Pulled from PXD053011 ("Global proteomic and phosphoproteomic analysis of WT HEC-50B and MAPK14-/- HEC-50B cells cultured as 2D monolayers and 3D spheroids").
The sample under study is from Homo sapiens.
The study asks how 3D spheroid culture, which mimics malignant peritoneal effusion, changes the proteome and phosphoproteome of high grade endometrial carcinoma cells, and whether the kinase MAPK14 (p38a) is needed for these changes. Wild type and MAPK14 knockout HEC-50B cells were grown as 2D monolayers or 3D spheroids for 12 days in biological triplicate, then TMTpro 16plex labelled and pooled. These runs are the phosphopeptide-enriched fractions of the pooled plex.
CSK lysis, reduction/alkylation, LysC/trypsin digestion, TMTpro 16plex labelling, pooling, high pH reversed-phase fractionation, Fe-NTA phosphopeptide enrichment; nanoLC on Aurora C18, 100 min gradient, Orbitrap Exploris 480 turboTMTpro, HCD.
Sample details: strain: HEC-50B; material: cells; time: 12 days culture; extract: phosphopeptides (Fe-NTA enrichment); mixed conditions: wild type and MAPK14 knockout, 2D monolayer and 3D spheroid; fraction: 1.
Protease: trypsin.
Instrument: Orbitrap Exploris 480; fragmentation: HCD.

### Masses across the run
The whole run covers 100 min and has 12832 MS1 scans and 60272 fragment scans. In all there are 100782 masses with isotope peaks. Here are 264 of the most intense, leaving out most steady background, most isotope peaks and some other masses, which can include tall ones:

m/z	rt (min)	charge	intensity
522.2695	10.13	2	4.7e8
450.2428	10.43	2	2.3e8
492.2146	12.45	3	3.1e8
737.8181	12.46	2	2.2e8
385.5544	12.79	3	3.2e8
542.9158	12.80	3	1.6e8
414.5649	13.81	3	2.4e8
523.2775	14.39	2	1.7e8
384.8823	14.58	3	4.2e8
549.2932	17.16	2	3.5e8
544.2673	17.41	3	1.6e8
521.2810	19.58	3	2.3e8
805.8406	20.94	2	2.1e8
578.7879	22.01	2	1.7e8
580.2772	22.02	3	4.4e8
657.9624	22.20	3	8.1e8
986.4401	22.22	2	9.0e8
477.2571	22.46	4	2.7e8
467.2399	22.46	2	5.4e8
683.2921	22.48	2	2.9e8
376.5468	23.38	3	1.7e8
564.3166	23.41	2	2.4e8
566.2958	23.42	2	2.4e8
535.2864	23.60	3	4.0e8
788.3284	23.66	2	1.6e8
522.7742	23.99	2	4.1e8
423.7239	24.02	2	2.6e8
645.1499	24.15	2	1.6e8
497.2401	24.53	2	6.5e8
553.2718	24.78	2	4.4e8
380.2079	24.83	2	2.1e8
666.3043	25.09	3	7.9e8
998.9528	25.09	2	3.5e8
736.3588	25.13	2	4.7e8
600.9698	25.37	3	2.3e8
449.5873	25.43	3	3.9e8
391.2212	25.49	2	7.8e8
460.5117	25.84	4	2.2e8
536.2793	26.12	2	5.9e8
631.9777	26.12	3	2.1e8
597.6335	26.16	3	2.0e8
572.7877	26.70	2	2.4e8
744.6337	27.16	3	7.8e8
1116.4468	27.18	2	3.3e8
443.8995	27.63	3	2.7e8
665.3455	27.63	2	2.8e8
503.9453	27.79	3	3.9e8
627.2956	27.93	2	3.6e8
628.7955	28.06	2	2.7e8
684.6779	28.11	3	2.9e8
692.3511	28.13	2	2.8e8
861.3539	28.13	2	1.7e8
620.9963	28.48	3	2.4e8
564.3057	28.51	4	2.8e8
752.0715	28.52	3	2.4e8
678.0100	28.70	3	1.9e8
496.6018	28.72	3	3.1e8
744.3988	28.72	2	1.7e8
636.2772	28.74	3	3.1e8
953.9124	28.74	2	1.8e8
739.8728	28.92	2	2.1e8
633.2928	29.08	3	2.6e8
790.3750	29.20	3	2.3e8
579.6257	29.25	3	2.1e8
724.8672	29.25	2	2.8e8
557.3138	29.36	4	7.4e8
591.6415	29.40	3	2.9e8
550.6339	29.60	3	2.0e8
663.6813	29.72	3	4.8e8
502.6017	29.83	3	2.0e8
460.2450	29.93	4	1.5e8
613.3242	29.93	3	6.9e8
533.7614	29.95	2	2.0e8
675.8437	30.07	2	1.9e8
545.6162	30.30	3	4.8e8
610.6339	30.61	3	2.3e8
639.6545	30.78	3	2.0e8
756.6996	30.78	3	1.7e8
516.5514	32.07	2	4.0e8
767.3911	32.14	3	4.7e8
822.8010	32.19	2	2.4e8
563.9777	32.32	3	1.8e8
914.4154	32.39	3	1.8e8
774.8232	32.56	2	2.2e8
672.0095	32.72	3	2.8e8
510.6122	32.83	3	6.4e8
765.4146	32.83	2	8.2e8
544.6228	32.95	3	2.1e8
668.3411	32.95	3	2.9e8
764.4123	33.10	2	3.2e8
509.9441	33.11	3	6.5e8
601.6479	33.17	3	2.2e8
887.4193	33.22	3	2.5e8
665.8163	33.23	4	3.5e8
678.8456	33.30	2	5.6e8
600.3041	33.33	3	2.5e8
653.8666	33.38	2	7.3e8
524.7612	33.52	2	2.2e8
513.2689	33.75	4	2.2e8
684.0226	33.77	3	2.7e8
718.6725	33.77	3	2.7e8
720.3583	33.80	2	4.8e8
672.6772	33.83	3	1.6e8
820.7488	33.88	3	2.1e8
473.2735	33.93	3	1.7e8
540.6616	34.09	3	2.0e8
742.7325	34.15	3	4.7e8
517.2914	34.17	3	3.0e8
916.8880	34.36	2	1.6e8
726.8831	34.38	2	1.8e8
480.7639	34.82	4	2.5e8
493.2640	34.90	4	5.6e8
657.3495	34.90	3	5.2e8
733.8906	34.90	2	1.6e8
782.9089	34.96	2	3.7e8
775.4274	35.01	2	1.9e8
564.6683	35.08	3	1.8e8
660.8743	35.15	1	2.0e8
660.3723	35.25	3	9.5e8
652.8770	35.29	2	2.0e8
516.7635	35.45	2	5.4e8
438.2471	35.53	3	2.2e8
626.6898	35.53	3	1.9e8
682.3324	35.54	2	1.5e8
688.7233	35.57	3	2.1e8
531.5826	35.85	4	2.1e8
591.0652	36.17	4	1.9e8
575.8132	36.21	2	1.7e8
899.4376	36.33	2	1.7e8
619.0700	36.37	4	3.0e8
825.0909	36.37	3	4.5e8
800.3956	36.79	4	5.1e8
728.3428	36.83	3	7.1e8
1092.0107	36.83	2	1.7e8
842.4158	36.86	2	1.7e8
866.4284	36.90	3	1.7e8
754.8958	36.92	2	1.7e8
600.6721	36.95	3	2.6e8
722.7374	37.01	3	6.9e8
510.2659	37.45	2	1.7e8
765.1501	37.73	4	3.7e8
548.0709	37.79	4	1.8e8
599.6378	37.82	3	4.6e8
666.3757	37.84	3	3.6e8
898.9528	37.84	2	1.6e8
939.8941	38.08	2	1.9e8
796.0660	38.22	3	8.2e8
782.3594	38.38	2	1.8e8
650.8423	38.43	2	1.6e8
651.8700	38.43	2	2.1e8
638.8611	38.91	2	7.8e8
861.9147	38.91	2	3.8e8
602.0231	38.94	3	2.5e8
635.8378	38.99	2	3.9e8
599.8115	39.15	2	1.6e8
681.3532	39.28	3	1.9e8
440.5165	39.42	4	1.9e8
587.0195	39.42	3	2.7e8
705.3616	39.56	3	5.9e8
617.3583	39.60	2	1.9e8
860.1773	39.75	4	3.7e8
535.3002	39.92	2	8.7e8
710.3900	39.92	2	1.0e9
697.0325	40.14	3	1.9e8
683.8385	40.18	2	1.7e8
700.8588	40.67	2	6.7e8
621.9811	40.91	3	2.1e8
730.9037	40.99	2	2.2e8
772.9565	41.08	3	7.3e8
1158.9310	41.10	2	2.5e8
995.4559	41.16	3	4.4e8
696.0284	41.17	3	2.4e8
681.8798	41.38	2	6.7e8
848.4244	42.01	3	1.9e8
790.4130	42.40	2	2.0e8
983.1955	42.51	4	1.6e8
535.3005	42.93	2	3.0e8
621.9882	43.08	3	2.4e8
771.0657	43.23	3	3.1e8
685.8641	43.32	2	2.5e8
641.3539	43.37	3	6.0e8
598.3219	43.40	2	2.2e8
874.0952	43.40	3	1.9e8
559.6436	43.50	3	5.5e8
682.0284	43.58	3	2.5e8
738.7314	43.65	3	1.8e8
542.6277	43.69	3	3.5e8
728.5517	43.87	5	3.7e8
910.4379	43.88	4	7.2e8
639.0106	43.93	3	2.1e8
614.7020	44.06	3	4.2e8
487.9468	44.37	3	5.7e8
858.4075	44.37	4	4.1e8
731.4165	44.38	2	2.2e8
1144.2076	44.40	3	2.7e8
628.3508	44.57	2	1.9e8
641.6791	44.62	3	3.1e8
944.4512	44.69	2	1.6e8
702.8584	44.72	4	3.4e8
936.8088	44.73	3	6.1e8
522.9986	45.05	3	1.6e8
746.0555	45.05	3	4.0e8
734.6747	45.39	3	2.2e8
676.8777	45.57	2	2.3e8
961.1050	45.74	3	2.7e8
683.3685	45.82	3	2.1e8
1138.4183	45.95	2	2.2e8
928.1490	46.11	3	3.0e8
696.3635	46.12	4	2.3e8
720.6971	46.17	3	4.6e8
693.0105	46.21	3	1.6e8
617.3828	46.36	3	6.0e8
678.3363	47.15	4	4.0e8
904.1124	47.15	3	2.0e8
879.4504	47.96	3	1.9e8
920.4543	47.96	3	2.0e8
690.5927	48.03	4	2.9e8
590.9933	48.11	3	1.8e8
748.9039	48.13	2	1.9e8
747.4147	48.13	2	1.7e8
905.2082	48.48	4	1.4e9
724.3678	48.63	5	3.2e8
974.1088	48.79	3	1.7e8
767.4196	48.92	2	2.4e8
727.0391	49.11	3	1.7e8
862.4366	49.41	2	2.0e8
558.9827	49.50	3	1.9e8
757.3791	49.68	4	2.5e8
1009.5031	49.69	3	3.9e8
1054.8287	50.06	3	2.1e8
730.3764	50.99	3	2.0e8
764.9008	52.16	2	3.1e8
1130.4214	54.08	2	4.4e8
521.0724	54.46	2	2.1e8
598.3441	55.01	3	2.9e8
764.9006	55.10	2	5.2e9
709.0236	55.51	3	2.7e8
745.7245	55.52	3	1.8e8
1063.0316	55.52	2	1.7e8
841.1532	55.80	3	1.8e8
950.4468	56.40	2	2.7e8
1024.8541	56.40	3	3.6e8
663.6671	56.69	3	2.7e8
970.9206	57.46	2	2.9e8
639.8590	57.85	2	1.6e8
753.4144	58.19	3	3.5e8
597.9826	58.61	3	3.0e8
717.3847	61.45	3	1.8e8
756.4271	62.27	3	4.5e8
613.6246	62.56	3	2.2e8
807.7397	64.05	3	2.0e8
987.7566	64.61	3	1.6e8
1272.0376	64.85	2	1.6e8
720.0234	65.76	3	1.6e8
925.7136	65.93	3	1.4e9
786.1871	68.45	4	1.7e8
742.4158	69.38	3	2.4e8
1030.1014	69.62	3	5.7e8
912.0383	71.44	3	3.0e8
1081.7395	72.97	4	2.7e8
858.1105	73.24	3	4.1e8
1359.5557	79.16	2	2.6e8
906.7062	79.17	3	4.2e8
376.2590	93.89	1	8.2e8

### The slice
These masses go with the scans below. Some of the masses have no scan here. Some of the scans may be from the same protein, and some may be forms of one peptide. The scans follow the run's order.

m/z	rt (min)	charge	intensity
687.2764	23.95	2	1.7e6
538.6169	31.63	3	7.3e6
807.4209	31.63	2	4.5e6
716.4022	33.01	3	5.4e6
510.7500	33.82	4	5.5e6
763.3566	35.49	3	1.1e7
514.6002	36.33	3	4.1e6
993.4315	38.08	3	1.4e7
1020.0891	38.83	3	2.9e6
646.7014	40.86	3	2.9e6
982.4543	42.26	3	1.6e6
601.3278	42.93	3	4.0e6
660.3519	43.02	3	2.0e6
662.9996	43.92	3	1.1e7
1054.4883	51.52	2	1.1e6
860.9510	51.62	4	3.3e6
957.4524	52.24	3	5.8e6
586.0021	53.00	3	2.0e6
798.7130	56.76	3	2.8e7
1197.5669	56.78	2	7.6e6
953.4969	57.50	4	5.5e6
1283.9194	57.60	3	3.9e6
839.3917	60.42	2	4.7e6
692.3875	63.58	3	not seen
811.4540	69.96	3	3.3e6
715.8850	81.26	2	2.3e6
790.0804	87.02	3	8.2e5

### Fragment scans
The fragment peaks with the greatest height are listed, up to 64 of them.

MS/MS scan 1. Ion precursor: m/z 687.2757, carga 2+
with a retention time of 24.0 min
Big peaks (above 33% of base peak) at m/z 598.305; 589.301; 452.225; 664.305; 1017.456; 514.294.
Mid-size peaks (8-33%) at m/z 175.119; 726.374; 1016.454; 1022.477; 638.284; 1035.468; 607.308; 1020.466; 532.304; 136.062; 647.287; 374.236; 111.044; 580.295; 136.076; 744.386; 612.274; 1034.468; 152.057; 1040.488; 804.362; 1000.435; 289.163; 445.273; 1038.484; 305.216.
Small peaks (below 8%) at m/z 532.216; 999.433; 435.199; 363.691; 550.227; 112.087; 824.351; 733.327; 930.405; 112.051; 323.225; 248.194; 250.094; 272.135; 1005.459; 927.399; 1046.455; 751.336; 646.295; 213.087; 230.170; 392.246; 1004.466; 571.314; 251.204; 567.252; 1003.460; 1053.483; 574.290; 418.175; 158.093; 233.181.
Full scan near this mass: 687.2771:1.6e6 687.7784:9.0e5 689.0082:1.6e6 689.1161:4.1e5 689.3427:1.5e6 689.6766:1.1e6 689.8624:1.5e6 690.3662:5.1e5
Possible peptides:
1. (tmtpro)-S(ph)AS(ph)PDYNR (99%)
Source protein: E3 ubiquitin-protein ligase TRIP12 (TRIP12, Q14669)
Assignments:
imm(R-NH3): 112.087
imm(Y): 136.076
y1-NH3: 158.093
y1: 175.119
y2-NH3: 272.135
y2: 289.163
whole tag: 305.216
y3-NH3: 435.199
b2-H3PO4: 445.273
y3: 452.225
y4-NH3: 550.227
y4: 567.252
b3-H3PO4: 612.274
p-H3PO4^2: 638.284
y5-H2O: 646.295
y5: 664.305
y6-H3PO4: 733.327
y7-H3PO4: 804.362
b5-H3PO4: 824.351

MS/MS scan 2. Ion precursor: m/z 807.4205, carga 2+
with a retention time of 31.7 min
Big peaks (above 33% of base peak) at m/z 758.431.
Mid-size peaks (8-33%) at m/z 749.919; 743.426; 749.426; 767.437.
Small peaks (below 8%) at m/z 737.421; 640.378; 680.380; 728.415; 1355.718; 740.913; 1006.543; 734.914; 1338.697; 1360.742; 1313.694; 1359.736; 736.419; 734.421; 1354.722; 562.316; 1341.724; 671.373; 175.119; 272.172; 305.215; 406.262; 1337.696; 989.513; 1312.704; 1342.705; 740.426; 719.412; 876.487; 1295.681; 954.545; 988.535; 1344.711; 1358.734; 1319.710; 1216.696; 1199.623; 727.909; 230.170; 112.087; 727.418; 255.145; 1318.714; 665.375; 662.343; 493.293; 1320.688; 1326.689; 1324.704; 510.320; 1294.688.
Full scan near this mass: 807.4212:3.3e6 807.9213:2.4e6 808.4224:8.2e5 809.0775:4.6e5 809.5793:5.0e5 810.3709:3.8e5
Possible peptides:
1. (tmtpro)-TSS(ph)ASRPASLPR (85%)
2. (tmtpro)-TSSAS(ph)RPASLPR (10%)
The doubt is over which residue is modified.
Source protein: Cytospin-A (SPECC1L, Q69YQ0)
Assignments, assuming the first:
imm(R-NH3): 112.087
y1: 175.119
y2-NH3: 255.145
y2: 272.172
whole tag: 305.215
b1: 406.262
b2: 493.293
b3-H3PO4: 562.316
y6: 640.378
b11-H3PO4^2: 671.373
p-H3PO4^2: 758.431
b6-H3PO4: 876.487
y9: 954.545

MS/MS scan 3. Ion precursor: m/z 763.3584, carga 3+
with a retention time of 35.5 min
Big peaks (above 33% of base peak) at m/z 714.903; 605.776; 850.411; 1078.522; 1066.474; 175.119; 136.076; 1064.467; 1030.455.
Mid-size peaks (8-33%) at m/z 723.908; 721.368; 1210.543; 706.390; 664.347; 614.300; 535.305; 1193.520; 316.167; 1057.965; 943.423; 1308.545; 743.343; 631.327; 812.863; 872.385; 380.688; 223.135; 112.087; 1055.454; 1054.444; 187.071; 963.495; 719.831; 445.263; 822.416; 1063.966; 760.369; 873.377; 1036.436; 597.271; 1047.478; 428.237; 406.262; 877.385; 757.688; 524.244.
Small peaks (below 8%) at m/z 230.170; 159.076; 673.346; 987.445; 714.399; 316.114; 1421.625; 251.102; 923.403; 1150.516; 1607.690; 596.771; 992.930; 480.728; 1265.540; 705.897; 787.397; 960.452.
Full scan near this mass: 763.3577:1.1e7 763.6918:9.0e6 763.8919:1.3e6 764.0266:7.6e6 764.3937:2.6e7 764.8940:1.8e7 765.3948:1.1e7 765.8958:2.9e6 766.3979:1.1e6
Possible peptides:
1. (tmtpro)-TEEGEIDYSAEEGENRR (99%)
Source protein: Heterogeneous nuclear ribonucleoprotein L-like (HNRNPLL, Q8WVV9)
Assignments:
imm(R-NH3): 112.087
imm(Y): 136.076
SA internal: 159.076
y1: 175.119
EG internal: 187.071
y3^2: 223.135
YS internal: 251.102
EEG internal: 316.114
y5^2: 316.167
y6^2: 380.688
b1: 406.262
y3-NH3: 428.237
y3: 445.263
y8^2: 480.728
y9^2: 524.244
b2: 535.305
y10-H2O^2: 596.771
y10^2: 605.776
y5-NH3: 614.300
y5: 631.327
b3: 664.347
y12^2: 719.831
b4: 721.368
y6-NH3: 743.343
p-NH3^3: 757.688
y6: 760.369
y14^2: 812.863
a5: 822.416
b5: 850.411
y7-NH3: 872.385
y15^2: 877.385
y8-NH3: 943.423
y8: 960.452
b6: 963.495
y9-NH3: 1030.455
y9: 1047.478
b7: 1078.522
y10-NH3: 1193.520
y10: 1210.543
y11-NH3: 1308.545
y12-NH3: 1421.625
y14-NH3: 1607.690

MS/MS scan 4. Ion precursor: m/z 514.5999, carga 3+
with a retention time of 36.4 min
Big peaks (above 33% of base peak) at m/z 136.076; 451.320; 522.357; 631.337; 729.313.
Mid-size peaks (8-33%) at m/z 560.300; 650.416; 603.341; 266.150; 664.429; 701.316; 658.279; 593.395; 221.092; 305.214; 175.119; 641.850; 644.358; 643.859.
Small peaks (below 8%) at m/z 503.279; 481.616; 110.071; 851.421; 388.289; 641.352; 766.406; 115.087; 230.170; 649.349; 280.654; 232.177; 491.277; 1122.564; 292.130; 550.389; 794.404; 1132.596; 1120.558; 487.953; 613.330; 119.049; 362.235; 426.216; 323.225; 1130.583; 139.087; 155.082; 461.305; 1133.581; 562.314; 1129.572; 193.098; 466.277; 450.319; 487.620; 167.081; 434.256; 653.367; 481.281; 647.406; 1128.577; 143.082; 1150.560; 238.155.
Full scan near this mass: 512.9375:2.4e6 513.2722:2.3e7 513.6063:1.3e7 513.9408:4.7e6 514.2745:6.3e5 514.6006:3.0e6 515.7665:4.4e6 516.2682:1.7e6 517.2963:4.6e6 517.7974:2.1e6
Possible peptides:
1. (tmtpro)-ES(ph)GAYGAAK(tmtpro) (99%)
Source protein: Synaptogyrin-2 (SYNGR2, O43760)
Assignments:
AA-CO internal: 115.087
imm(Y): 136.076
AA internal: 143.082
YG-CO internal: 193.098
YG internal: 221.092
GAY internal: 292.130
whole tag: 305.214
b1: 434.256
y1: 451.320
b2-H3PO4: 503.279
y2: 522.357
b3-H3PO4: 560.300
y3: 593.395
b4-H3PO4: 631.337
y4: 650.416
b3: 658.279
a4: 701.316
b4: 729.313
b5-H3PO4: 794.404
b6-H3PO4: 851.421

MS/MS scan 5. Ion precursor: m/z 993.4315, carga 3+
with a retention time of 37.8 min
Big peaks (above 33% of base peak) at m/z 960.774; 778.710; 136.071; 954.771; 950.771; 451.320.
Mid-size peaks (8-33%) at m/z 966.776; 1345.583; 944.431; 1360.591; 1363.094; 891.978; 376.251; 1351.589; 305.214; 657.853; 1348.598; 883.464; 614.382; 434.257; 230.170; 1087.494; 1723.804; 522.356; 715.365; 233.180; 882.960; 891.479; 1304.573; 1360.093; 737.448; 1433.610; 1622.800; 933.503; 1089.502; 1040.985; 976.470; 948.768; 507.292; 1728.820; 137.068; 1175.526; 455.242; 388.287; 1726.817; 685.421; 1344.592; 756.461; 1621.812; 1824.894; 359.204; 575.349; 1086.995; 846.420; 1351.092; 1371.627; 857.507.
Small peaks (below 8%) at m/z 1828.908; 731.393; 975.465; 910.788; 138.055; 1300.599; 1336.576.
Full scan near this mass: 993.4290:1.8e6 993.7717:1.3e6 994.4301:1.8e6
Possible peptides:
1. (ac)-SSSSSS(ph)PRETYEEDREYESQAK(tmtpro) (20%)
2. (ac)-SS(ph)SSSSPRETYEEDREYESQAK(tmtpro) (15%)
3. (ac)-S(ph)SSSSSPRETYEEDREYESQAK(tmtpro) (15%)
4. (ac)-SSSS(ph)SSPRETYEEDREYESQAK(tmtpro) (15%)
The doubt is over which residue is modified.
Source protein: Heterogeneous nuclear ribonucleoprotein L-like (HNRNPLL, Q8WVV9), if the peptide is right
Assignments, assuming the first:
whole tag: 305.214
y1: 451.320
y2: 522.356
y8^2: 657.853
y9^2: 715.365
y4: 737.448
p-H3PO4^3: 960.774
y13^2: 976.470
y14^2: 1040.985

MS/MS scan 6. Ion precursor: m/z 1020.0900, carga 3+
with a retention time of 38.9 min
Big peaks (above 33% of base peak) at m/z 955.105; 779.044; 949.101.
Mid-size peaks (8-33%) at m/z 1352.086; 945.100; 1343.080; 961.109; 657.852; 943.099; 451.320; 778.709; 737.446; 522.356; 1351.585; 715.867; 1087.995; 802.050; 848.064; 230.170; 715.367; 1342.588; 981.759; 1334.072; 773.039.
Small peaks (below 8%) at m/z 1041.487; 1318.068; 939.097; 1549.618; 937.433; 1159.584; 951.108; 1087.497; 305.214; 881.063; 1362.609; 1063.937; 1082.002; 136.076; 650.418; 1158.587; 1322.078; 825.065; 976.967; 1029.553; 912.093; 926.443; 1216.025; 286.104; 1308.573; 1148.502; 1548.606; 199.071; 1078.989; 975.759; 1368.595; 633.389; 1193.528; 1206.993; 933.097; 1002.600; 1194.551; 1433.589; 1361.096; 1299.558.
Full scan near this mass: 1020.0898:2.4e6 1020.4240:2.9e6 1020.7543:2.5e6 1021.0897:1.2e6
Possible peptides:
1. (ac)-SS(ph)SSSS(ph)PRETYEEDREYESQAK(tmtpro) (15%)
2. (ac)-S(ph)SSSSS(ph)PRETYEEDREYESQAK(tmtpro) (10%)
3. (ac)-SSS(ph)SSS(ph)PRETYEEDREYESQAK(tmtpro) (5%)
4. (ac)-SS(ph)SS(ph)SSPRETYEEDREYESQAK(tmtpro) (5%)
The doubt is over which residue is modified.
Source protein: Heterogeneous nuclear ribonucleoprotein L-like (HNRNPLL, Q8WVV9), if the peptide is right
Assignments, assuming the first:
imm(Y): 136.076
b2-H3PO4: 199.071
b3-H3PO4: 286.104
whole tag: 305.214
y1: 451.320
y2: 522.356
y3-NH3: 633.389
y3: 650.418
y8^2: 657.852
y9^2: 715.367
y9^2 isotope: 715.867
y4: 737.446
y6: 1029.553
y7: 1158.587
y7 isotope: 1159.584

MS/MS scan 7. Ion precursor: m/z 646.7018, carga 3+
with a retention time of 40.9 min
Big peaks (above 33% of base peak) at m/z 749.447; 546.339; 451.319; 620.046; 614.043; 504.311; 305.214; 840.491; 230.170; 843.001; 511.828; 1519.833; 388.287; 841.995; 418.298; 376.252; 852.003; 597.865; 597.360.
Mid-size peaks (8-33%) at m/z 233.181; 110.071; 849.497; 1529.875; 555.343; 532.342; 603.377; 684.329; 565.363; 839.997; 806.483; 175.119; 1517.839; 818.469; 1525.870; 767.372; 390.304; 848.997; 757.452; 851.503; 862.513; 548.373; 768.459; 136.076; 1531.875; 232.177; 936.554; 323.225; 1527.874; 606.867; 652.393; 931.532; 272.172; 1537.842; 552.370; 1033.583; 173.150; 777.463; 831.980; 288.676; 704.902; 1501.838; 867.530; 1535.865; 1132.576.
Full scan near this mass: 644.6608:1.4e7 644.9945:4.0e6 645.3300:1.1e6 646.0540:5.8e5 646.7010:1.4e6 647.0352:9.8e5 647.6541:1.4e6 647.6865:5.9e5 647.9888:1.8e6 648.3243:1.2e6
Possible peptides:
1. (tmtpro)-LGK(tmtpro)DS(ph)PSNK(tmtpro) (99%)
Source protein: Plexin-A4 (PLXNA4, Q9HCM2) (or a close relative)
Assignments:
whole tag: 305.214
a1: 390.304
b1: 418.298
y1: 451.319
b4^2: 511.828
b5-H3PO4^2: 546.339
y2: 565.363
p-H3PO4^3: 614.043
y3: 652.393
y4: 749.447
y5-H3PO4: 818.469

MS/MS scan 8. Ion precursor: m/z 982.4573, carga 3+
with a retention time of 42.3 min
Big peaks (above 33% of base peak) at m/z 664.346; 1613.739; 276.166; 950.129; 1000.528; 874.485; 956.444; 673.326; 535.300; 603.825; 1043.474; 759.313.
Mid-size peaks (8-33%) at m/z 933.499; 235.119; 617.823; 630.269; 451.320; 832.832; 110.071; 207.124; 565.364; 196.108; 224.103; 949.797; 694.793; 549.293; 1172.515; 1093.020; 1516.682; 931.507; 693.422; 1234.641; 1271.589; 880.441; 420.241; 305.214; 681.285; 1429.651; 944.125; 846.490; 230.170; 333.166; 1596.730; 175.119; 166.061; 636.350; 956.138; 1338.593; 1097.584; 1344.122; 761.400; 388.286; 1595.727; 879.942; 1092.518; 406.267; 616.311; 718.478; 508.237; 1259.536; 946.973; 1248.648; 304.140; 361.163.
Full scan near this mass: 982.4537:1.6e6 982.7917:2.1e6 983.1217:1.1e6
Possible peptides:
1. (tmtpro)-TEEPLGS(ph)PHPSGTVESPGEGPQDTR (99%)
Source protein: Zinc finger protein 446 (ZNF446, Q9NWS9)
Assignments:
imm(H): 110.071
y1: 175.119
PH-CO internal: 207.124
PH internal: 235.119
y2: 276.166
whole tag: 305.214
b1: 406.267
b2: 535.300
y5: 616.311
b9-H3PO4^2: 617.823
a3: 636.350
b3: 664.346
y6: 673.326
b4: 761.400
a5: 846.490
b5: 874.485
b6: 931.507
p-H3PO4^3: 949.797
y9: 956.444
b7-H3PO4: 1000.528
y10: 1043.474
y22-H3PO4^2: 1092.518
y22-H3PO4^2 isotope: 1093.020
b8-H3PO4: 1097.584
y11: 1172.515
b9-H3PO4: 1234.641
y12: 1271.589
b10: 1429.651
b11: 1516.682
y16-H2O: 1595.727
y16-NH3: 1596.730
y16: 1613.739

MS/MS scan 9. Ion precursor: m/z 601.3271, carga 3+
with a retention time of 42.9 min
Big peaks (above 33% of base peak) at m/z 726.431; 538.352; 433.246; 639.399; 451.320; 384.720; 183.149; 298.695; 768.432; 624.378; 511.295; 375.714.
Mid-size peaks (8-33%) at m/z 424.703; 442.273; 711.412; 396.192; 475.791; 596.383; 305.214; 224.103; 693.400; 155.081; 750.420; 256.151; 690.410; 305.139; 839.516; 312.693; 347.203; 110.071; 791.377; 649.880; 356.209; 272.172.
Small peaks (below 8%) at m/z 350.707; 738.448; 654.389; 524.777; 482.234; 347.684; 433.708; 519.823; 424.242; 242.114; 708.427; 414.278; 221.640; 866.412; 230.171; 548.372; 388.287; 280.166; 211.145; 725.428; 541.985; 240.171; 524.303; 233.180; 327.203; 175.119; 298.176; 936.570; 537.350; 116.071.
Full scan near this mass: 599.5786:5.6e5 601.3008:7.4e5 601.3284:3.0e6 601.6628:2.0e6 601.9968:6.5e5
Possible peptides:
1. (tmtpro)-HS(ph)ISGPISTSK(tmtpro) (99%)
Source protein: Cytospin-A (SPECC1L, Q69YQ0)
Assignments:
imm(H): 110.071
GP internal: 155.081
PI-CO internal: 183.149
PI internal: 211.145
b1^2: 221.640
SGP-H2O internal: 224.103
SGP internal: 242.114
b2-H3PO4^2: 256.151
PIS-H2O internal: 280.166
PIS internal: 298.176
b2^2: 305.139
whole tag: 305.214
b3-H3PO4^2: 312.693
b4-H3PO4^2: 356.209
b5-H3PO4^2: 384.720
b4-H2O^2: 396.192
a1: 414.278
b5-H2O^2: 424.703
b6-H3PO4^2: 433.246
b5^2: 433.708
b1: 442.273
y1: 451.320
b6^2: 482.234
b2-H3PO4: 511.295
y2: 538.352
b3-H3PO4: 624.378
y3: 639.399
y4-H2O: 708.427
b4-H3PO4: 711.412
y4: 726.431
b5-H3PO4: 768.432
b4-H2O: 791.377
y5: 839.516
b5: 866.412
y6: 936.570

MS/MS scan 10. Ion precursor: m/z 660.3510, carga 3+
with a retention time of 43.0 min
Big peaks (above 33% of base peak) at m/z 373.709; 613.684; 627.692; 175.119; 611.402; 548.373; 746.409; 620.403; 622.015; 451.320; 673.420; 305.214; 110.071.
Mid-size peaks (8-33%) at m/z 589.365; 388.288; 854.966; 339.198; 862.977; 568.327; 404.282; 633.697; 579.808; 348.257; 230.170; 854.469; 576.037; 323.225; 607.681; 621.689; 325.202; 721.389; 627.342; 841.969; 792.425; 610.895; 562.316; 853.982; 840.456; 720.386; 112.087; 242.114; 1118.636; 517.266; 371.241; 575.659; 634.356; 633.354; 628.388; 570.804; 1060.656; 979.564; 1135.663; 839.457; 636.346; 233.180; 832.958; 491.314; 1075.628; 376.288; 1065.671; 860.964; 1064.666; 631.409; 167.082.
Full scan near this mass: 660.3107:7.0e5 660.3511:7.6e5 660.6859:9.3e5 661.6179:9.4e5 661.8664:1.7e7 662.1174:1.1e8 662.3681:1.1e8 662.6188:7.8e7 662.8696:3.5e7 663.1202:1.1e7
Possible peptides:
1. (tmtpro)-RSES(ph)PPAELPSLRR (90%)
Source protein: E3 ubiquitin-protein ligase TRIP12 (TRIP12, Q14669)
Assignments:
imm(R-NH3): 112.087
y1: 175.119
whole tag: 305.214
b3^2: 339.198
y6^2: 371.241
b4-H3PO4^2: 373.709
y10^2: 568.327
b8-H3PO4^2: 570.804
b9-H3PO4^2: 627.342
p-H3PO4^3: 627.692
y5: 628.388
b4-H3PO4: 746.409
b13-H3PO4^2: 853.982
y10-NH3: 1118.636
y10: 1135.663

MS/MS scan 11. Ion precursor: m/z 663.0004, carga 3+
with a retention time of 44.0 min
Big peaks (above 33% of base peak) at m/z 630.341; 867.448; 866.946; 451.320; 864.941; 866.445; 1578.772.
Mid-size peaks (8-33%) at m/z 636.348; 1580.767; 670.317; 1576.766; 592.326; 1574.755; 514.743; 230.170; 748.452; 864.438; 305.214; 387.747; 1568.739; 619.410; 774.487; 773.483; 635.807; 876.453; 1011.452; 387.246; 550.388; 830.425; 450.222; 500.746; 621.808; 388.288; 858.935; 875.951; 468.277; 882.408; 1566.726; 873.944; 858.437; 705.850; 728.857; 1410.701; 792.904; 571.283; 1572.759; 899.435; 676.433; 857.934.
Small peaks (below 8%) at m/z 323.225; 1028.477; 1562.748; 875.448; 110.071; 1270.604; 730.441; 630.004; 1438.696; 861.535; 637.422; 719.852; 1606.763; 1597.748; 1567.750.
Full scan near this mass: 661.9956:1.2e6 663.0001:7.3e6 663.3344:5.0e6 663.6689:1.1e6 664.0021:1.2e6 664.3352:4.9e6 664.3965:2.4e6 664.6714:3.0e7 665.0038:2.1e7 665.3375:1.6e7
Possible peptides:
1. (tmtpro)-YC(cam)RDEIES(ph)VK(tmtpro) (99%)
Source protein: Integrin beta-3 (ITGB3, P05106)
Assignments:
whole tag: 305.214
b4^2: 450.222
y1: 451.320
b1: 468.277
b5^2: 514.743
y2: 550.388
b6^2: 571.283
y3-H3PO4: 619.410
p-H3PO4^3: 630.341
b7^2: 635.807
b8-H3PO4^2: 670.317
b9-H3PO4^2: 719.852
y4-H3PO4: 748.452
y5-H3PO4: 861.535
b4-NH3: 882.408
b4: 899.435
b5-NH3: 1011.452
b5: 1028.477
b7: 1270.604
b9-H3PO4: 1438.696

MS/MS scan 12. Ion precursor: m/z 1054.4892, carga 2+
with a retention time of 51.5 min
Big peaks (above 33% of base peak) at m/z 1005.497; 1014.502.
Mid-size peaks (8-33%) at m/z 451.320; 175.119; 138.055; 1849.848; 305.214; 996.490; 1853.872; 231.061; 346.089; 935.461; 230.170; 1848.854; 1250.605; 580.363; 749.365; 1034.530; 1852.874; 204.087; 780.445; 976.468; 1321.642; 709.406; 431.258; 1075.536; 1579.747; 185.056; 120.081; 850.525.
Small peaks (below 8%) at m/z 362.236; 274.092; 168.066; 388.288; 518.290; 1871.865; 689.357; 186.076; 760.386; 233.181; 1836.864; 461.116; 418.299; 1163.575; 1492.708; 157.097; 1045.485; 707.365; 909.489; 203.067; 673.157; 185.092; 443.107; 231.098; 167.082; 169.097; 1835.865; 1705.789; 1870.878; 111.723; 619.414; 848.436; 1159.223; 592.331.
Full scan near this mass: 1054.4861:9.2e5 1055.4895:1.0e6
Possible peptides:
1. (tmtpro)-GS(ph)SGNASEVSVAC(cam)LTER (95%)
2. (tmtpro)-GSS(ph)GNASEVSVAC(cam)LTER (5%)
The doubt is over which residue is modified.
Source protein: Cytospin-A (SPECC1L, Q69YQ0)
Assignments, assuming the first:
y1: 175.119
whole tag: 305.214
b1: 362.236
b2-H3PO4: 431.258
y4: 518.290
b5-H3PO4: 689.357
y6: 749.365
b6-H3PO4: 760.386
y7: 848.436
y8: 935.461
b8-H3PO4: 976.468
p-H3PO4^2: 1005.497
y9: 1034.530
p-H2O^2: 1045.485
b9-H3PO4: 1075.536
y10: 1163.575
y11: 1250.605
y12: 1321.642
y14: 1492.708
y15: 1579.747
b16-H3PO4: 1835.865
b16-H3PO4 isotope: 1836.864

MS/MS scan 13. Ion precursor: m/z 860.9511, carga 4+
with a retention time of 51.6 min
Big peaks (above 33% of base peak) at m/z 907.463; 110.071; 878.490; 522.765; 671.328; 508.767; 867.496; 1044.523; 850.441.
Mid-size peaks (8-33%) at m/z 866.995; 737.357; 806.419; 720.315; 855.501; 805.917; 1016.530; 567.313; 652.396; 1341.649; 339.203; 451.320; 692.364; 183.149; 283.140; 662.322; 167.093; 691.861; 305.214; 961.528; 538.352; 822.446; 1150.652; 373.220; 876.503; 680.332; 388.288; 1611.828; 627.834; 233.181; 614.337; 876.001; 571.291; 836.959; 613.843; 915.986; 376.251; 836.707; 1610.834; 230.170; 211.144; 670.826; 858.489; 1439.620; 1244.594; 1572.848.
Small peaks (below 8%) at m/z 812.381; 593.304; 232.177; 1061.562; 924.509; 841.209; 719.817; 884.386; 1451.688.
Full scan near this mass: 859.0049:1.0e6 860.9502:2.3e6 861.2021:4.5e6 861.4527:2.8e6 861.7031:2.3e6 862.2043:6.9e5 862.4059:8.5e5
Possible peptides:
1. (tmtpro)-AGC(cam)SGLGHPIQLDPNQK(tmtpro)T(ph)PENSK(tmtpro) (99%)
Source protein: 2'-5'-oligoadenylate synthase 3 (OAS3, Q9Y6K5)
Assignments:
imm(H): 110.071
PI-CO internal: 183.149
PI internal: 211.144
whole tag: 305.214
PIQ internal: 339.203
b1: 376.251
y1: 451.320
b8^2: 522.765
y2: 538.352
PIQLD internal: 567.313
b9^2: 571.291
b3: 593.304
b10^2: 627.834
y3: 652.396
b4-H2O: 662.322
b4: 680.332
b11^2: 691.861
b11^2 isotope: 692.364
b5: 737.357
b13^2: 805.917
b13^2 isotope: 806.419
a6: 822.446
b6: 850.441
y10-H3PO4^2: 866.995
y10-H3PO4^2 isotope: 867.496
y5: 878.490
b7: 907.463
y10^2: 915.986
y11-H3PO4^2: 924.509
y6-H3PO4: 961.528
a8: 1016.530
b8: 1044.523
b13: 1610.834
b13 isotope: 1611.828

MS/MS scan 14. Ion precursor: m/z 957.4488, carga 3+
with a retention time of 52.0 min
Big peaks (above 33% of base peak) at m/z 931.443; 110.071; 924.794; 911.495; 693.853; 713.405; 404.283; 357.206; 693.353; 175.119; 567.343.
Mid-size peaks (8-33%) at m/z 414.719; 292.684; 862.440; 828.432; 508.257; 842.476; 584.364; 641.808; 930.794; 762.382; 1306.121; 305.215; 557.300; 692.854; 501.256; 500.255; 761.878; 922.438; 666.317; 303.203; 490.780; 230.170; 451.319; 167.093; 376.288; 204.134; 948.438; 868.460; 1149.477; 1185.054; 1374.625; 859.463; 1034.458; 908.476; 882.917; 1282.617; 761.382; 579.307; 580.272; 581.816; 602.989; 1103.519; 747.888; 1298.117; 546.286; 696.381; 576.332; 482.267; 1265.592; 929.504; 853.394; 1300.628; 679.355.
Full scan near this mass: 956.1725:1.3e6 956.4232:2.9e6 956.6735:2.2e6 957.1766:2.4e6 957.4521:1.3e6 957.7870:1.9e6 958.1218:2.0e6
Possible peptides:
1. (tmtpro)-VYFQS(ph)PPGAAGEGPGGADDEGPVRR (90%)
Source protein: Protein phosphatase 1 regulatory subunit 14B (PPP1R14B, Q96C90)
Assignments:
y1: 175.119
y5^2: 292.684
whole tag: 305.215
y6^2: 357.206
a1: 376.288
b1: 404.283
y7^2: 414.719
b2: 567.343
y5: 584.364
y13^2: 641.808
y6-NH3: 696.381
y6: 713.405
y7: 828.432
b4: 842.476
y19^2: 882.917
b5-H3PO4: 911.495
y20-H2O^2: 922.438
p-H3PO4^3: 924.794
y20^2: 931.443
y23-H3PO4^2: 1103.519
y24-H3PO4^2: 1185.054
y13-NH3: 1265.592
y13: 1282.617

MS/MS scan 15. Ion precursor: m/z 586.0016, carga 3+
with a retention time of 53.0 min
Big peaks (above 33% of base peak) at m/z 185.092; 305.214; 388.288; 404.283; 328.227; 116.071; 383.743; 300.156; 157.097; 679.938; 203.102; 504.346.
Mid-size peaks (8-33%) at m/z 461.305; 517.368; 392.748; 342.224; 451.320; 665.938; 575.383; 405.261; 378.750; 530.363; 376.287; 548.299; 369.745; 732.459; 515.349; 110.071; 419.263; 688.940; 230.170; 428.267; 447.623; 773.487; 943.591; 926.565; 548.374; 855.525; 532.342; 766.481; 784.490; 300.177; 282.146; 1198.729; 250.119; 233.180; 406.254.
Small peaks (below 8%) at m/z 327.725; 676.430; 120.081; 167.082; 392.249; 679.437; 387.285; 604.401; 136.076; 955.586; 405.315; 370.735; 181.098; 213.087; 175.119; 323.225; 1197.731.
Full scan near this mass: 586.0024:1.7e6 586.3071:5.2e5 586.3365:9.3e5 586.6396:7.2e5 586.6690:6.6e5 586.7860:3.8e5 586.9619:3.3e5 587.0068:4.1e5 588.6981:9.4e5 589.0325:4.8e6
Possible peptides:
1. (tmtpro)-VLS(ph)PTAAK(tmtpro)PSP (90%)
2. (tmtpro)-VLSPT(ph)AAK(tmtpro)PSP (10%)
The doubt is over which residue is modified.
Source protein: Serine/threonine-protein phosphatase 1 regulatory subunit 10 (PPP1R10, Q96QC0)
Assignments, assuming the first:
y1: 116.071
y2-H2O: 185.092
y2: 203.102
y3-H2O: 282.146
y3: 300.156
whole tag: 305.214
a1: 376.287
b1: 404.283
b2: 517.368
AAK(tmtpro) internal: 575.383
TAAK(tmtpro) internal: 676.430
b8-H3PO4^2: 679.938
y4: 732.459
PTAAK(tmtpro) internal: 773.487
b5-H3PO4: 784.490
b6-H3PO4: 855.525
b7-H3PO4: 926.565

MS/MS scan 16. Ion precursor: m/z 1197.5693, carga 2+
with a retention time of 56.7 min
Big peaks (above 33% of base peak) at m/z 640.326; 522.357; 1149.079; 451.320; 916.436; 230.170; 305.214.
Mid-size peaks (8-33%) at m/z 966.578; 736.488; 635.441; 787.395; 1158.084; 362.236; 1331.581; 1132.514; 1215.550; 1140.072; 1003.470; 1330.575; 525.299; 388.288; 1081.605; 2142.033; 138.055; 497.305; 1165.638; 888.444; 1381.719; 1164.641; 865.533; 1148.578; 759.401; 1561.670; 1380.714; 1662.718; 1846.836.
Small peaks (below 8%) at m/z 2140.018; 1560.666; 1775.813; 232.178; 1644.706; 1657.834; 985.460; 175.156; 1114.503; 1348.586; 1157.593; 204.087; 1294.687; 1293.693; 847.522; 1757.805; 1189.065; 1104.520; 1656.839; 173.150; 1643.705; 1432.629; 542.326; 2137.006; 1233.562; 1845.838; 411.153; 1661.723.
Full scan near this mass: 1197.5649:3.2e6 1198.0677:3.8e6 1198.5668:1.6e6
Possible peptides:
1. (tmtpro)-GYDFESET(ph)DTETIAK(tmtpro) (95%)
Source protein: Glutamine--fructose-6-phosphate aminotransferase [isomerizing] 1 (GFPT1, Q06210)
Assignments:
whole tag: 305.214
b1: 362.236
y1: 451.320
a2: 497.305
y2: 522.357
b2: 525.299
y3: 635.441
b3: 640.326
y4: 736.488
a4: 759.401
b4: 787.395
y5-H2O: 847.522
y5: 865.533
a5: 888.444
b5: 916.436
y6: 966.578
b6-H2O: 985.460
b6: 1003.470
y7: 1081.605
a7: 1104.520
b7-H2O: 1114.503
b7: 1132.514
p-H3PO4^2: 1148.578
y8-H3PO4: 1164.641
y8-H3PO4 isotope: 1165.638
b8-H3PO4: 1215.550
y9-H3PO4: 1293.693
y9-H3PO4 isotope: 1294.687
b9-H3PO4: 1330.575
b9-H3PO4 isotope: 1331.581
y10-H3PO4: 1380.714
y10-H3PO4 isotope: 1381.719
b11-H3PO4: 1560.666
b11-H3PO4 isotope: 1561.670
y12-H3PO4: 1656.839
y12-H3PO4 isotope: 1657.834
b12-H3PO4: 1661.723
b14-H3PO4: 1845.838
b14-H3PO4 isotope: 1846.836

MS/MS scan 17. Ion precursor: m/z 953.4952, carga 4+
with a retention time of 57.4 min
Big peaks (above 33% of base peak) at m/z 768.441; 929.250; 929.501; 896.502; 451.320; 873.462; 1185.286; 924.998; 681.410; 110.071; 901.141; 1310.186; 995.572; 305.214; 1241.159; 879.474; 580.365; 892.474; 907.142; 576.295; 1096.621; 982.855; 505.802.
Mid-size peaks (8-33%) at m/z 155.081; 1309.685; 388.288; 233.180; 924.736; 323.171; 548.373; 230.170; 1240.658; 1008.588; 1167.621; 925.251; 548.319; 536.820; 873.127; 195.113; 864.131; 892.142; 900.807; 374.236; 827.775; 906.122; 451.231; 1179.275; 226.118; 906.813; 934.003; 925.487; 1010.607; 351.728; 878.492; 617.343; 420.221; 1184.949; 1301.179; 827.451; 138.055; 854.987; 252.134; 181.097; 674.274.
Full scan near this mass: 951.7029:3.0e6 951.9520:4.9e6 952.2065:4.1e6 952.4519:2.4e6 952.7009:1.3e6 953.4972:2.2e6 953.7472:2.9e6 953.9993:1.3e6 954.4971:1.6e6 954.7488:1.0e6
Possible peptides:
1. (tmtpro)-S(ph)SDSK(tmtpro)PPSC(cam)SERPLTLFHTVQSTEK(tmtpro) (75%)
2. (tmtpro)-SS(ph)DSK(tmtpro)PPSC(cam)SERPLTLFHTVQSTEK(tmtpro) (15%)
The doubt is over which residue is modified.
Source protein: Rho GTPase-activating protein 26 (ARHGAP26, Q9UNA1)
Assignments, assuming the first:
imm(H): 110.071
whole tag: 305.214
y1: 451.320
b5-H3PO4^2: 548.319
b3-H3PO4: 576.295
y2: 580.365
y8^2: 617.343
b3: 674.274
y3: 681.410
y4: 768.441
y20^3: 873.462
y5-H2O: 878.492
y5-NH3: 879.474
y5: 896.502
y6: 995.572
y7: 1096.621
b17-H3PO4^2: 1240.658
b17-H3PO4^2 isotope: 1241.159
y20-NH3^2: 1301.179
y20^2: 1309.685
y20^2 isotope: 1310.186

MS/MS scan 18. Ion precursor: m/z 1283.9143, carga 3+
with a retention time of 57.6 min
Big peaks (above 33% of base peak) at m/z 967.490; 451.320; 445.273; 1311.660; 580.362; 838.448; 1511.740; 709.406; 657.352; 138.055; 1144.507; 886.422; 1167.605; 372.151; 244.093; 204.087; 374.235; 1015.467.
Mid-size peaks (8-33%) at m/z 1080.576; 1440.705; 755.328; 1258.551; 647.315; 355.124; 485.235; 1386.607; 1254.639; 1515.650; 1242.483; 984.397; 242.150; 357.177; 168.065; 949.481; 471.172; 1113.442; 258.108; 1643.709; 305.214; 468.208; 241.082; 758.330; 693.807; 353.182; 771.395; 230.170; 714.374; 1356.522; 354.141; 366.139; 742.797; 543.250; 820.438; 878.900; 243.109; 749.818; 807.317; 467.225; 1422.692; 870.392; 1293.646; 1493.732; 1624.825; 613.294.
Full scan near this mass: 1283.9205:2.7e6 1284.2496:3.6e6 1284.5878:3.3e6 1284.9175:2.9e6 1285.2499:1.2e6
Possible peptides:
1. (tmtpro)-S(ph)APDGGDEENQEQLQDQIAEGSSIEEEEK(tmtpro) (99%)
Source protein: WD repeat and FYVE domain-containing protein 3 (WDFY3, Q8IZQ1)
Assignments:
QL internal: 242.150
NQ internal: 243.109
EN internal: 244.093
QE internal: 258.108
whole tag: 305.214
ENQ-H2O internal: 354.141
LQD internal: 357.177
ENQ internal: 372.151
b2-H3PO4: 445.273
y1: 451.320
QLQD internal: 485.235
b2: 543.250
y2: 580.362
b4-H3PO4: 657.352
y3: 709.406
b5-H3PO4: 714.374
b4: 755.328
b6-H3PO4: 771.395
y4-H2O: 820.438
y4: 838.448
b7-H3PO4: 886.422
y5-H2O: 949.481
y5: 967.490
b7: 984.397
b8-H3PO4: 1015.467
y6: 1080.576
b8: 1113.442
b9-H3PO4: 1144.507
y7: 1167.605
b9: 1242.483
y8: 1254.639
b10-H3PO4: 1258.551
y9-H2O: 1293.646
y9: 1311.660
b10: 1356.522
b11-H3PO4: 1386.607
y10-H2O: 1422.692
y10: 1440.705
y11-H2O: 1493.732
y11: 1511.740
b12-H3PO4: 1515.650
y12: 1624.825
b13-H3PO4: 1643.709

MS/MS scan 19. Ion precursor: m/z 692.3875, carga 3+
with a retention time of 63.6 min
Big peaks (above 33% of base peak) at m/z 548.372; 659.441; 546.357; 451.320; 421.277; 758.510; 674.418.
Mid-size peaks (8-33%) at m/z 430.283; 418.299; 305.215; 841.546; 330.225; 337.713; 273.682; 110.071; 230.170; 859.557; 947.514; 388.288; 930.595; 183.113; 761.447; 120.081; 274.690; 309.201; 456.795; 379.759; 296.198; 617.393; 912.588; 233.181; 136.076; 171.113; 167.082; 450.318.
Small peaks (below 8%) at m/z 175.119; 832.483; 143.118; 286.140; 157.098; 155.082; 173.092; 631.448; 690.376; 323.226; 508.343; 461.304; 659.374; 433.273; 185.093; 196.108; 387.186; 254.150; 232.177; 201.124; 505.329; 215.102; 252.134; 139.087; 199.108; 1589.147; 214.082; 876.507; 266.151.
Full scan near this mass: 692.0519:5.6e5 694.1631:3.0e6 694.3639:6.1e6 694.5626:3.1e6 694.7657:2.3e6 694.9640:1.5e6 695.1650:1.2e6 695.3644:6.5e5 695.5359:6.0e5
Possible peptides:
1. (tmtpro)-IQIVTAVDASGS(ph)PK(tmtpro) selected as M+1 (99%)
Source protein: Nuclear receptor subfamily 2 group C member 2 (NR2C2, P49116)
Assignments:
AV-CO internal: 143.118
TA-H2O internal: 155.082
AV internal: 171.113
TA internal: 173.092
VT-H2O internal: 183.113
VT internal: 201.124
VD internal: 215.102
y2^2: 274.690
AVD internal: 286.140
whole tag: 305.215
y3-H3PO4^2: 309.201
y4-H3PO4^2: 337.713
TAVD internal: 387.186
b1: 418.299
y1: 451.320
b2: 546.357
y2: 548.372
y3-H3PO4: 617.393
a3: 631.448
y11-H3PO4^2: 659.374
b3: 659.441
y4-H3PO4: 674.418
b4: 758.510
y5-H3PO4: 761.447
y6-H3PO4: 832.483
b5-H2O: 841.546
b5: 859.557
b6-H2O: 912.588
b6: 930.595
y7-H3PO4: 947.514

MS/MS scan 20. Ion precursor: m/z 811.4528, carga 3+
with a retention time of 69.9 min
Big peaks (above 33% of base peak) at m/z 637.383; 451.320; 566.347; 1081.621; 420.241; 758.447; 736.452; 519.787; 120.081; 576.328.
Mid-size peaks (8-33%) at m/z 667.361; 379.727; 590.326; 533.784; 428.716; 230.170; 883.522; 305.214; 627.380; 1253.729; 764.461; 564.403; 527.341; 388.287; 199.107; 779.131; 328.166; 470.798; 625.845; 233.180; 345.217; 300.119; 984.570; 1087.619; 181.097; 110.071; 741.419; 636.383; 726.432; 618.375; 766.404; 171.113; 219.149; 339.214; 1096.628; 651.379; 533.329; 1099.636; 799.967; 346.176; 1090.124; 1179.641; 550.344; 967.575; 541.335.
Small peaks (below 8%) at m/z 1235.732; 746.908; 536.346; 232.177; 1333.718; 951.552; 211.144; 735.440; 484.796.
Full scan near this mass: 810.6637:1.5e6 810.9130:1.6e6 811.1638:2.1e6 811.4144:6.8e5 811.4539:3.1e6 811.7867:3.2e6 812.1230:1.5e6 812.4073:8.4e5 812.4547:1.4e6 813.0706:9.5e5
Possible peptides:
1. (tmtpro)-DLRS(ph)PLIATPTFVADK(tmtpro) (99%)
Source protein: Nuclear receptor subfamily 2 group C member 2 (NR2C2, P49116)
Assignments:
imm(F): 120.081
VA internal: 171.113
TP-H2O internal: 181.097
TP internal: 199.107
PL internal: 211.144
whole tag: 305.214
PTF-H2O internal: 328.166
b3^2: 345.217
PTF internal: 346.176
b4-H3PO4^2: 379.727
b1: 420.241
b4^2: 428.716
y1: 451.320
b6-H3PO4^2: 484.796
b2: 533.329
b6^2: 533.784
b7-H3PO4^2: 541.335
y2: 566.347
b7^2: 590.326
b8^2: 625.845
b9-H3PO4^2: 627.380
y3: 637.383
b9-H2O^2: 667.361
b11-H3PO4^2: 726.432
y4: 736.452
b4-H3PO4: 758.447
b12-H3PO4^2: 799.967
y5: 883.522
y6: 984.570
y7: 1081.621
b7: 1179.641
b9-H2O: 1333.718

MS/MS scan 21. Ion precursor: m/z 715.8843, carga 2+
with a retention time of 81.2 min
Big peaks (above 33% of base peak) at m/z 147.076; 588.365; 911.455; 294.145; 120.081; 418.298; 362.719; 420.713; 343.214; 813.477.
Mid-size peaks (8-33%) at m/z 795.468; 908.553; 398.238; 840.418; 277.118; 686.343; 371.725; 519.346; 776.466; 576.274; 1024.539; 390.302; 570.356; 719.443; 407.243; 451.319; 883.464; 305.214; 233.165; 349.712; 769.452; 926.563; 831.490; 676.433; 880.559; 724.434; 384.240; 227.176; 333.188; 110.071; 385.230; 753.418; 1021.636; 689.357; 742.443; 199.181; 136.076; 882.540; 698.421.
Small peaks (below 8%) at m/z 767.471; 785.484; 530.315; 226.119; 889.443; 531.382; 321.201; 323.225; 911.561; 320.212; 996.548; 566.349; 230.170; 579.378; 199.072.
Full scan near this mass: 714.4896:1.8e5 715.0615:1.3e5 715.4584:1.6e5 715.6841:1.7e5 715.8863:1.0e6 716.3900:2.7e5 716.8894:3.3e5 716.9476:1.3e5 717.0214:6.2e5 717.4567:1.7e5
Possible peptides:
1. (tmtpro)-LTS(ph)PGALLFQ (99%)
Source protein: Mitotic checkpoint serine/threonine-protein kinase BUB1 beta (BUB1B, O60566)
Assignments:
imm(F): 120.081
y1: 147.076
LL-CO internal: 199.181
PGA internal: 226.119
LL internal: 227.176
y2-NH3: 277.118
y2: 294.145
whole tag: 305.214
a1: 390.302
b1: 418.298
b2: 519.346
b3-H3PO4: 588.365
b3: 686.343
b5-H3PO4: 742.443
b6-H3PO4: 813.477
b5: 840.418
a6: 883.464
b6: 911.455
b7-H3PO4: 926.563
a7: 996.548
b7: 1024.539

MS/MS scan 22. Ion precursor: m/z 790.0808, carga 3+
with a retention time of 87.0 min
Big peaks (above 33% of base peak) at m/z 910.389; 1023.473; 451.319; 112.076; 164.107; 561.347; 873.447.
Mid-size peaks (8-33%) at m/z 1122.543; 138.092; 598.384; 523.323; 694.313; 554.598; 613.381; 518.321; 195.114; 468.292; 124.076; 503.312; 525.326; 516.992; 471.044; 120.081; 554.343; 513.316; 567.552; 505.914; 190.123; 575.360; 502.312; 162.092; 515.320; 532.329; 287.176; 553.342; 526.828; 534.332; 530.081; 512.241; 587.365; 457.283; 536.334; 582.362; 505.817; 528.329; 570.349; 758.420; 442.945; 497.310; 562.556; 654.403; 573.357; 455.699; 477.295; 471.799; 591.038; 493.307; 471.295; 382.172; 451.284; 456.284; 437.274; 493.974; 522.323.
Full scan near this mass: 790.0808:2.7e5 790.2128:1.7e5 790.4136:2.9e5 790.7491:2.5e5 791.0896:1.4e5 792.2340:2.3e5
Possible peptides:
1. (tmtpro)-GGC(cam)DSELVIFLDC(cam)FK(tmtpro) (99%)
Source protein: 2'-5'-oligoadenylate synthase 3 (OAS3, Q9Y6K5)
Assignments:
imm(F): 120.081
y1: 451.319
y2: 598.384
b4: 694.313
y3: 758.420
y4: 873.447
b6: 910.389
b7: 1023.473
b8: 1122.543

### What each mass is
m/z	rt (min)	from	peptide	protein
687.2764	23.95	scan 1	(tmtpro)-S(ph)AS(ph)PDYNR	TRIP12
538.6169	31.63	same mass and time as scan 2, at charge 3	(tmtpro)-TSS(ph)ASRPASLPR (site uncertain)	SPECC1L
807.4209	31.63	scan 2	(tmtpro)-TSS(ph)ASRPASLPR (site uncertain)	SPECC1L
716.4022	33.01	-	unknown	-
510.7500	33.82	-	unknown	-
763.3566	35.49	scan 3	(tmtpro)-TEEGEIDYSAEEGENRR	HNRNPLL
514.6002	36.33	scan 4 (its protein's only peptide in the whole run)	(tmtpro)-ES(ph)GAYGAAK(tmtpro)	SYNGR2 (rests on one peptide)
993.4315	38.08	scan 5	(ac)-SSSSSS(ph)PRETYEEDREYESQAK(tmtpro) (only a guess)	HNRNPLL, if the peptide is right
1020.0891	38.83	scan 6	(ac)-SS(ph)SSSS(ph)PRETYEEDREYESQAK(tmtpro) (only a guess)	HNRNPLL, if the peptide is right
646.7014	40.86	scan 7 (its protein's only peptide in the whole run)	(tmtpro)-LGK(tmtpro)DS(ph)PSNK(tmtpro)	PLXNA4 (or a close relative) (rests on one peptide)
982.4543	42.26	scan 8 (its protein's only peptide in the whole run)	(tmtpro)-TEEPLGS(ph)PHPSGTVESPGEGPQDTR	ZNF446 (rests on one peptide)
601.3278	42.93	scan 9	(tmtpro)-HS(ph)ISGPISTSK(tmtpro)	SPECC1L
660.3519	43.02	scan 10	(tmtpro)-RSES(ph)PPAELPSLRR	TRIP12
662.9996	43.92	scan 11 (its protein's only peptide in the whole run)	(tmtpro)-YC(cam)RDEIES(ph)VK(tmtpro)	ITGB3 (rests on one peptide)
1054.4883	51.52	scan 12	(tmtpro)-GS(ph)SGNASEVSVAC(cam)LTER (site uncertain)	SPECC1L
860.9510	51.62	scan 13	(tmtpro)-AGC(cam)SGLGHPIQLDPNQK(tmtpro)T(ph)PENSK(tmtpro)	OAS3
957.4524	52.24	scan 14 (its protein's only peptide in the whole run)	(tmtpro)-VYFQS(ph)PPGAAGEGPGGADDEGPVRR	PPP1R14B (rests on one peptide)
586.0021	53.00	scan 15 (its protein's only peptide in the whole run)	(tmtpro)-VLS(ph)PTAAK(tmtpro)PSP (site uncertain)	PPP1R10 (rests on one peptide)
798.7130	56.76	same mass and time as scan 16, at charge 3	(tmtpro)-GYDFESET(ph)DTETIAK(tmtpro)	GFPT1
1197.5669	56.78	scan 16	(tmtpro)-GYDFESET(ph)DTETIAK(tmtpro)	GFPT1
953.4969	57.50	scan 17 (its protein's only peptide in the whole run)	(tmtpro)-S(ph)SDSK(tmtpro)PPSC(cam)SERPLTLFHTVQSTEK(tmtpro) (site uncertain)	ARHGAP26 (rests on one peptide)
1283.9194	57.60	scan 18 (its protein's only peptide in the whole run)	(tmtpro)-S(ph)APDGGDEENQEQLQDQIAEGSSIEEEEK(tmtpro)	WDFY3 (rests on one peptide)
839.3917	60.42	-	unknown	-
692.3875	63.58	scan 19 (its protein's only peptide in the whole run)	(tmtpro)-IQIVTAVDASGS(ph)PK(tmtpro) selected as M+1	NR2C2 (rests on one peptide)
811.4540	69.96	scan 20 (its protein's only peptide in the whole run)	(tmtpro)-DLRS(ph)PLIATPTFVADK(tmtpro)	NR2C2 (rests on one peptide)
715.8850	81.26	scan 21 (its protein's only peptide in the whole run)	(tmtpro)-LTS(ph)PGALLFQ	BUB1B (rests on one peptide)
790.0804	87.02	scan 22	(tmtpro)-GGC(cam)DSELVIFLDC(cam)FK(tmtpro)	OAS3

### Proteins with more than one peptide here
- Scans 1 and 10: 2 peptides of E3 ubiquitin-protein ligase TRIP12 (TRIP12, Q14669). These scans cover residues 75-82 and 309-322 of its 1992 residues.
- Scans 2, 9 and 12: 3 peptides of Cytospin-A (SPECC1L, Q69YQ0). These scans cover residues 383-399, 886-896 and 920-931 of its 1117 residues.
- Scans 13 and 22: 2 peptides of 2'-5'-oligoadenylate synthase 3 (OAS3, Q9Y6K5). These scans cover residues 71-85 and 348-370 of its 1087 residues.
- Scans 19 and 20: 2 peptides of Nuclear receptor subfamily 2 group C member 2 (NR2C2, P49116). These scans cover residues 35-48 and 216-231 of its 596 residues.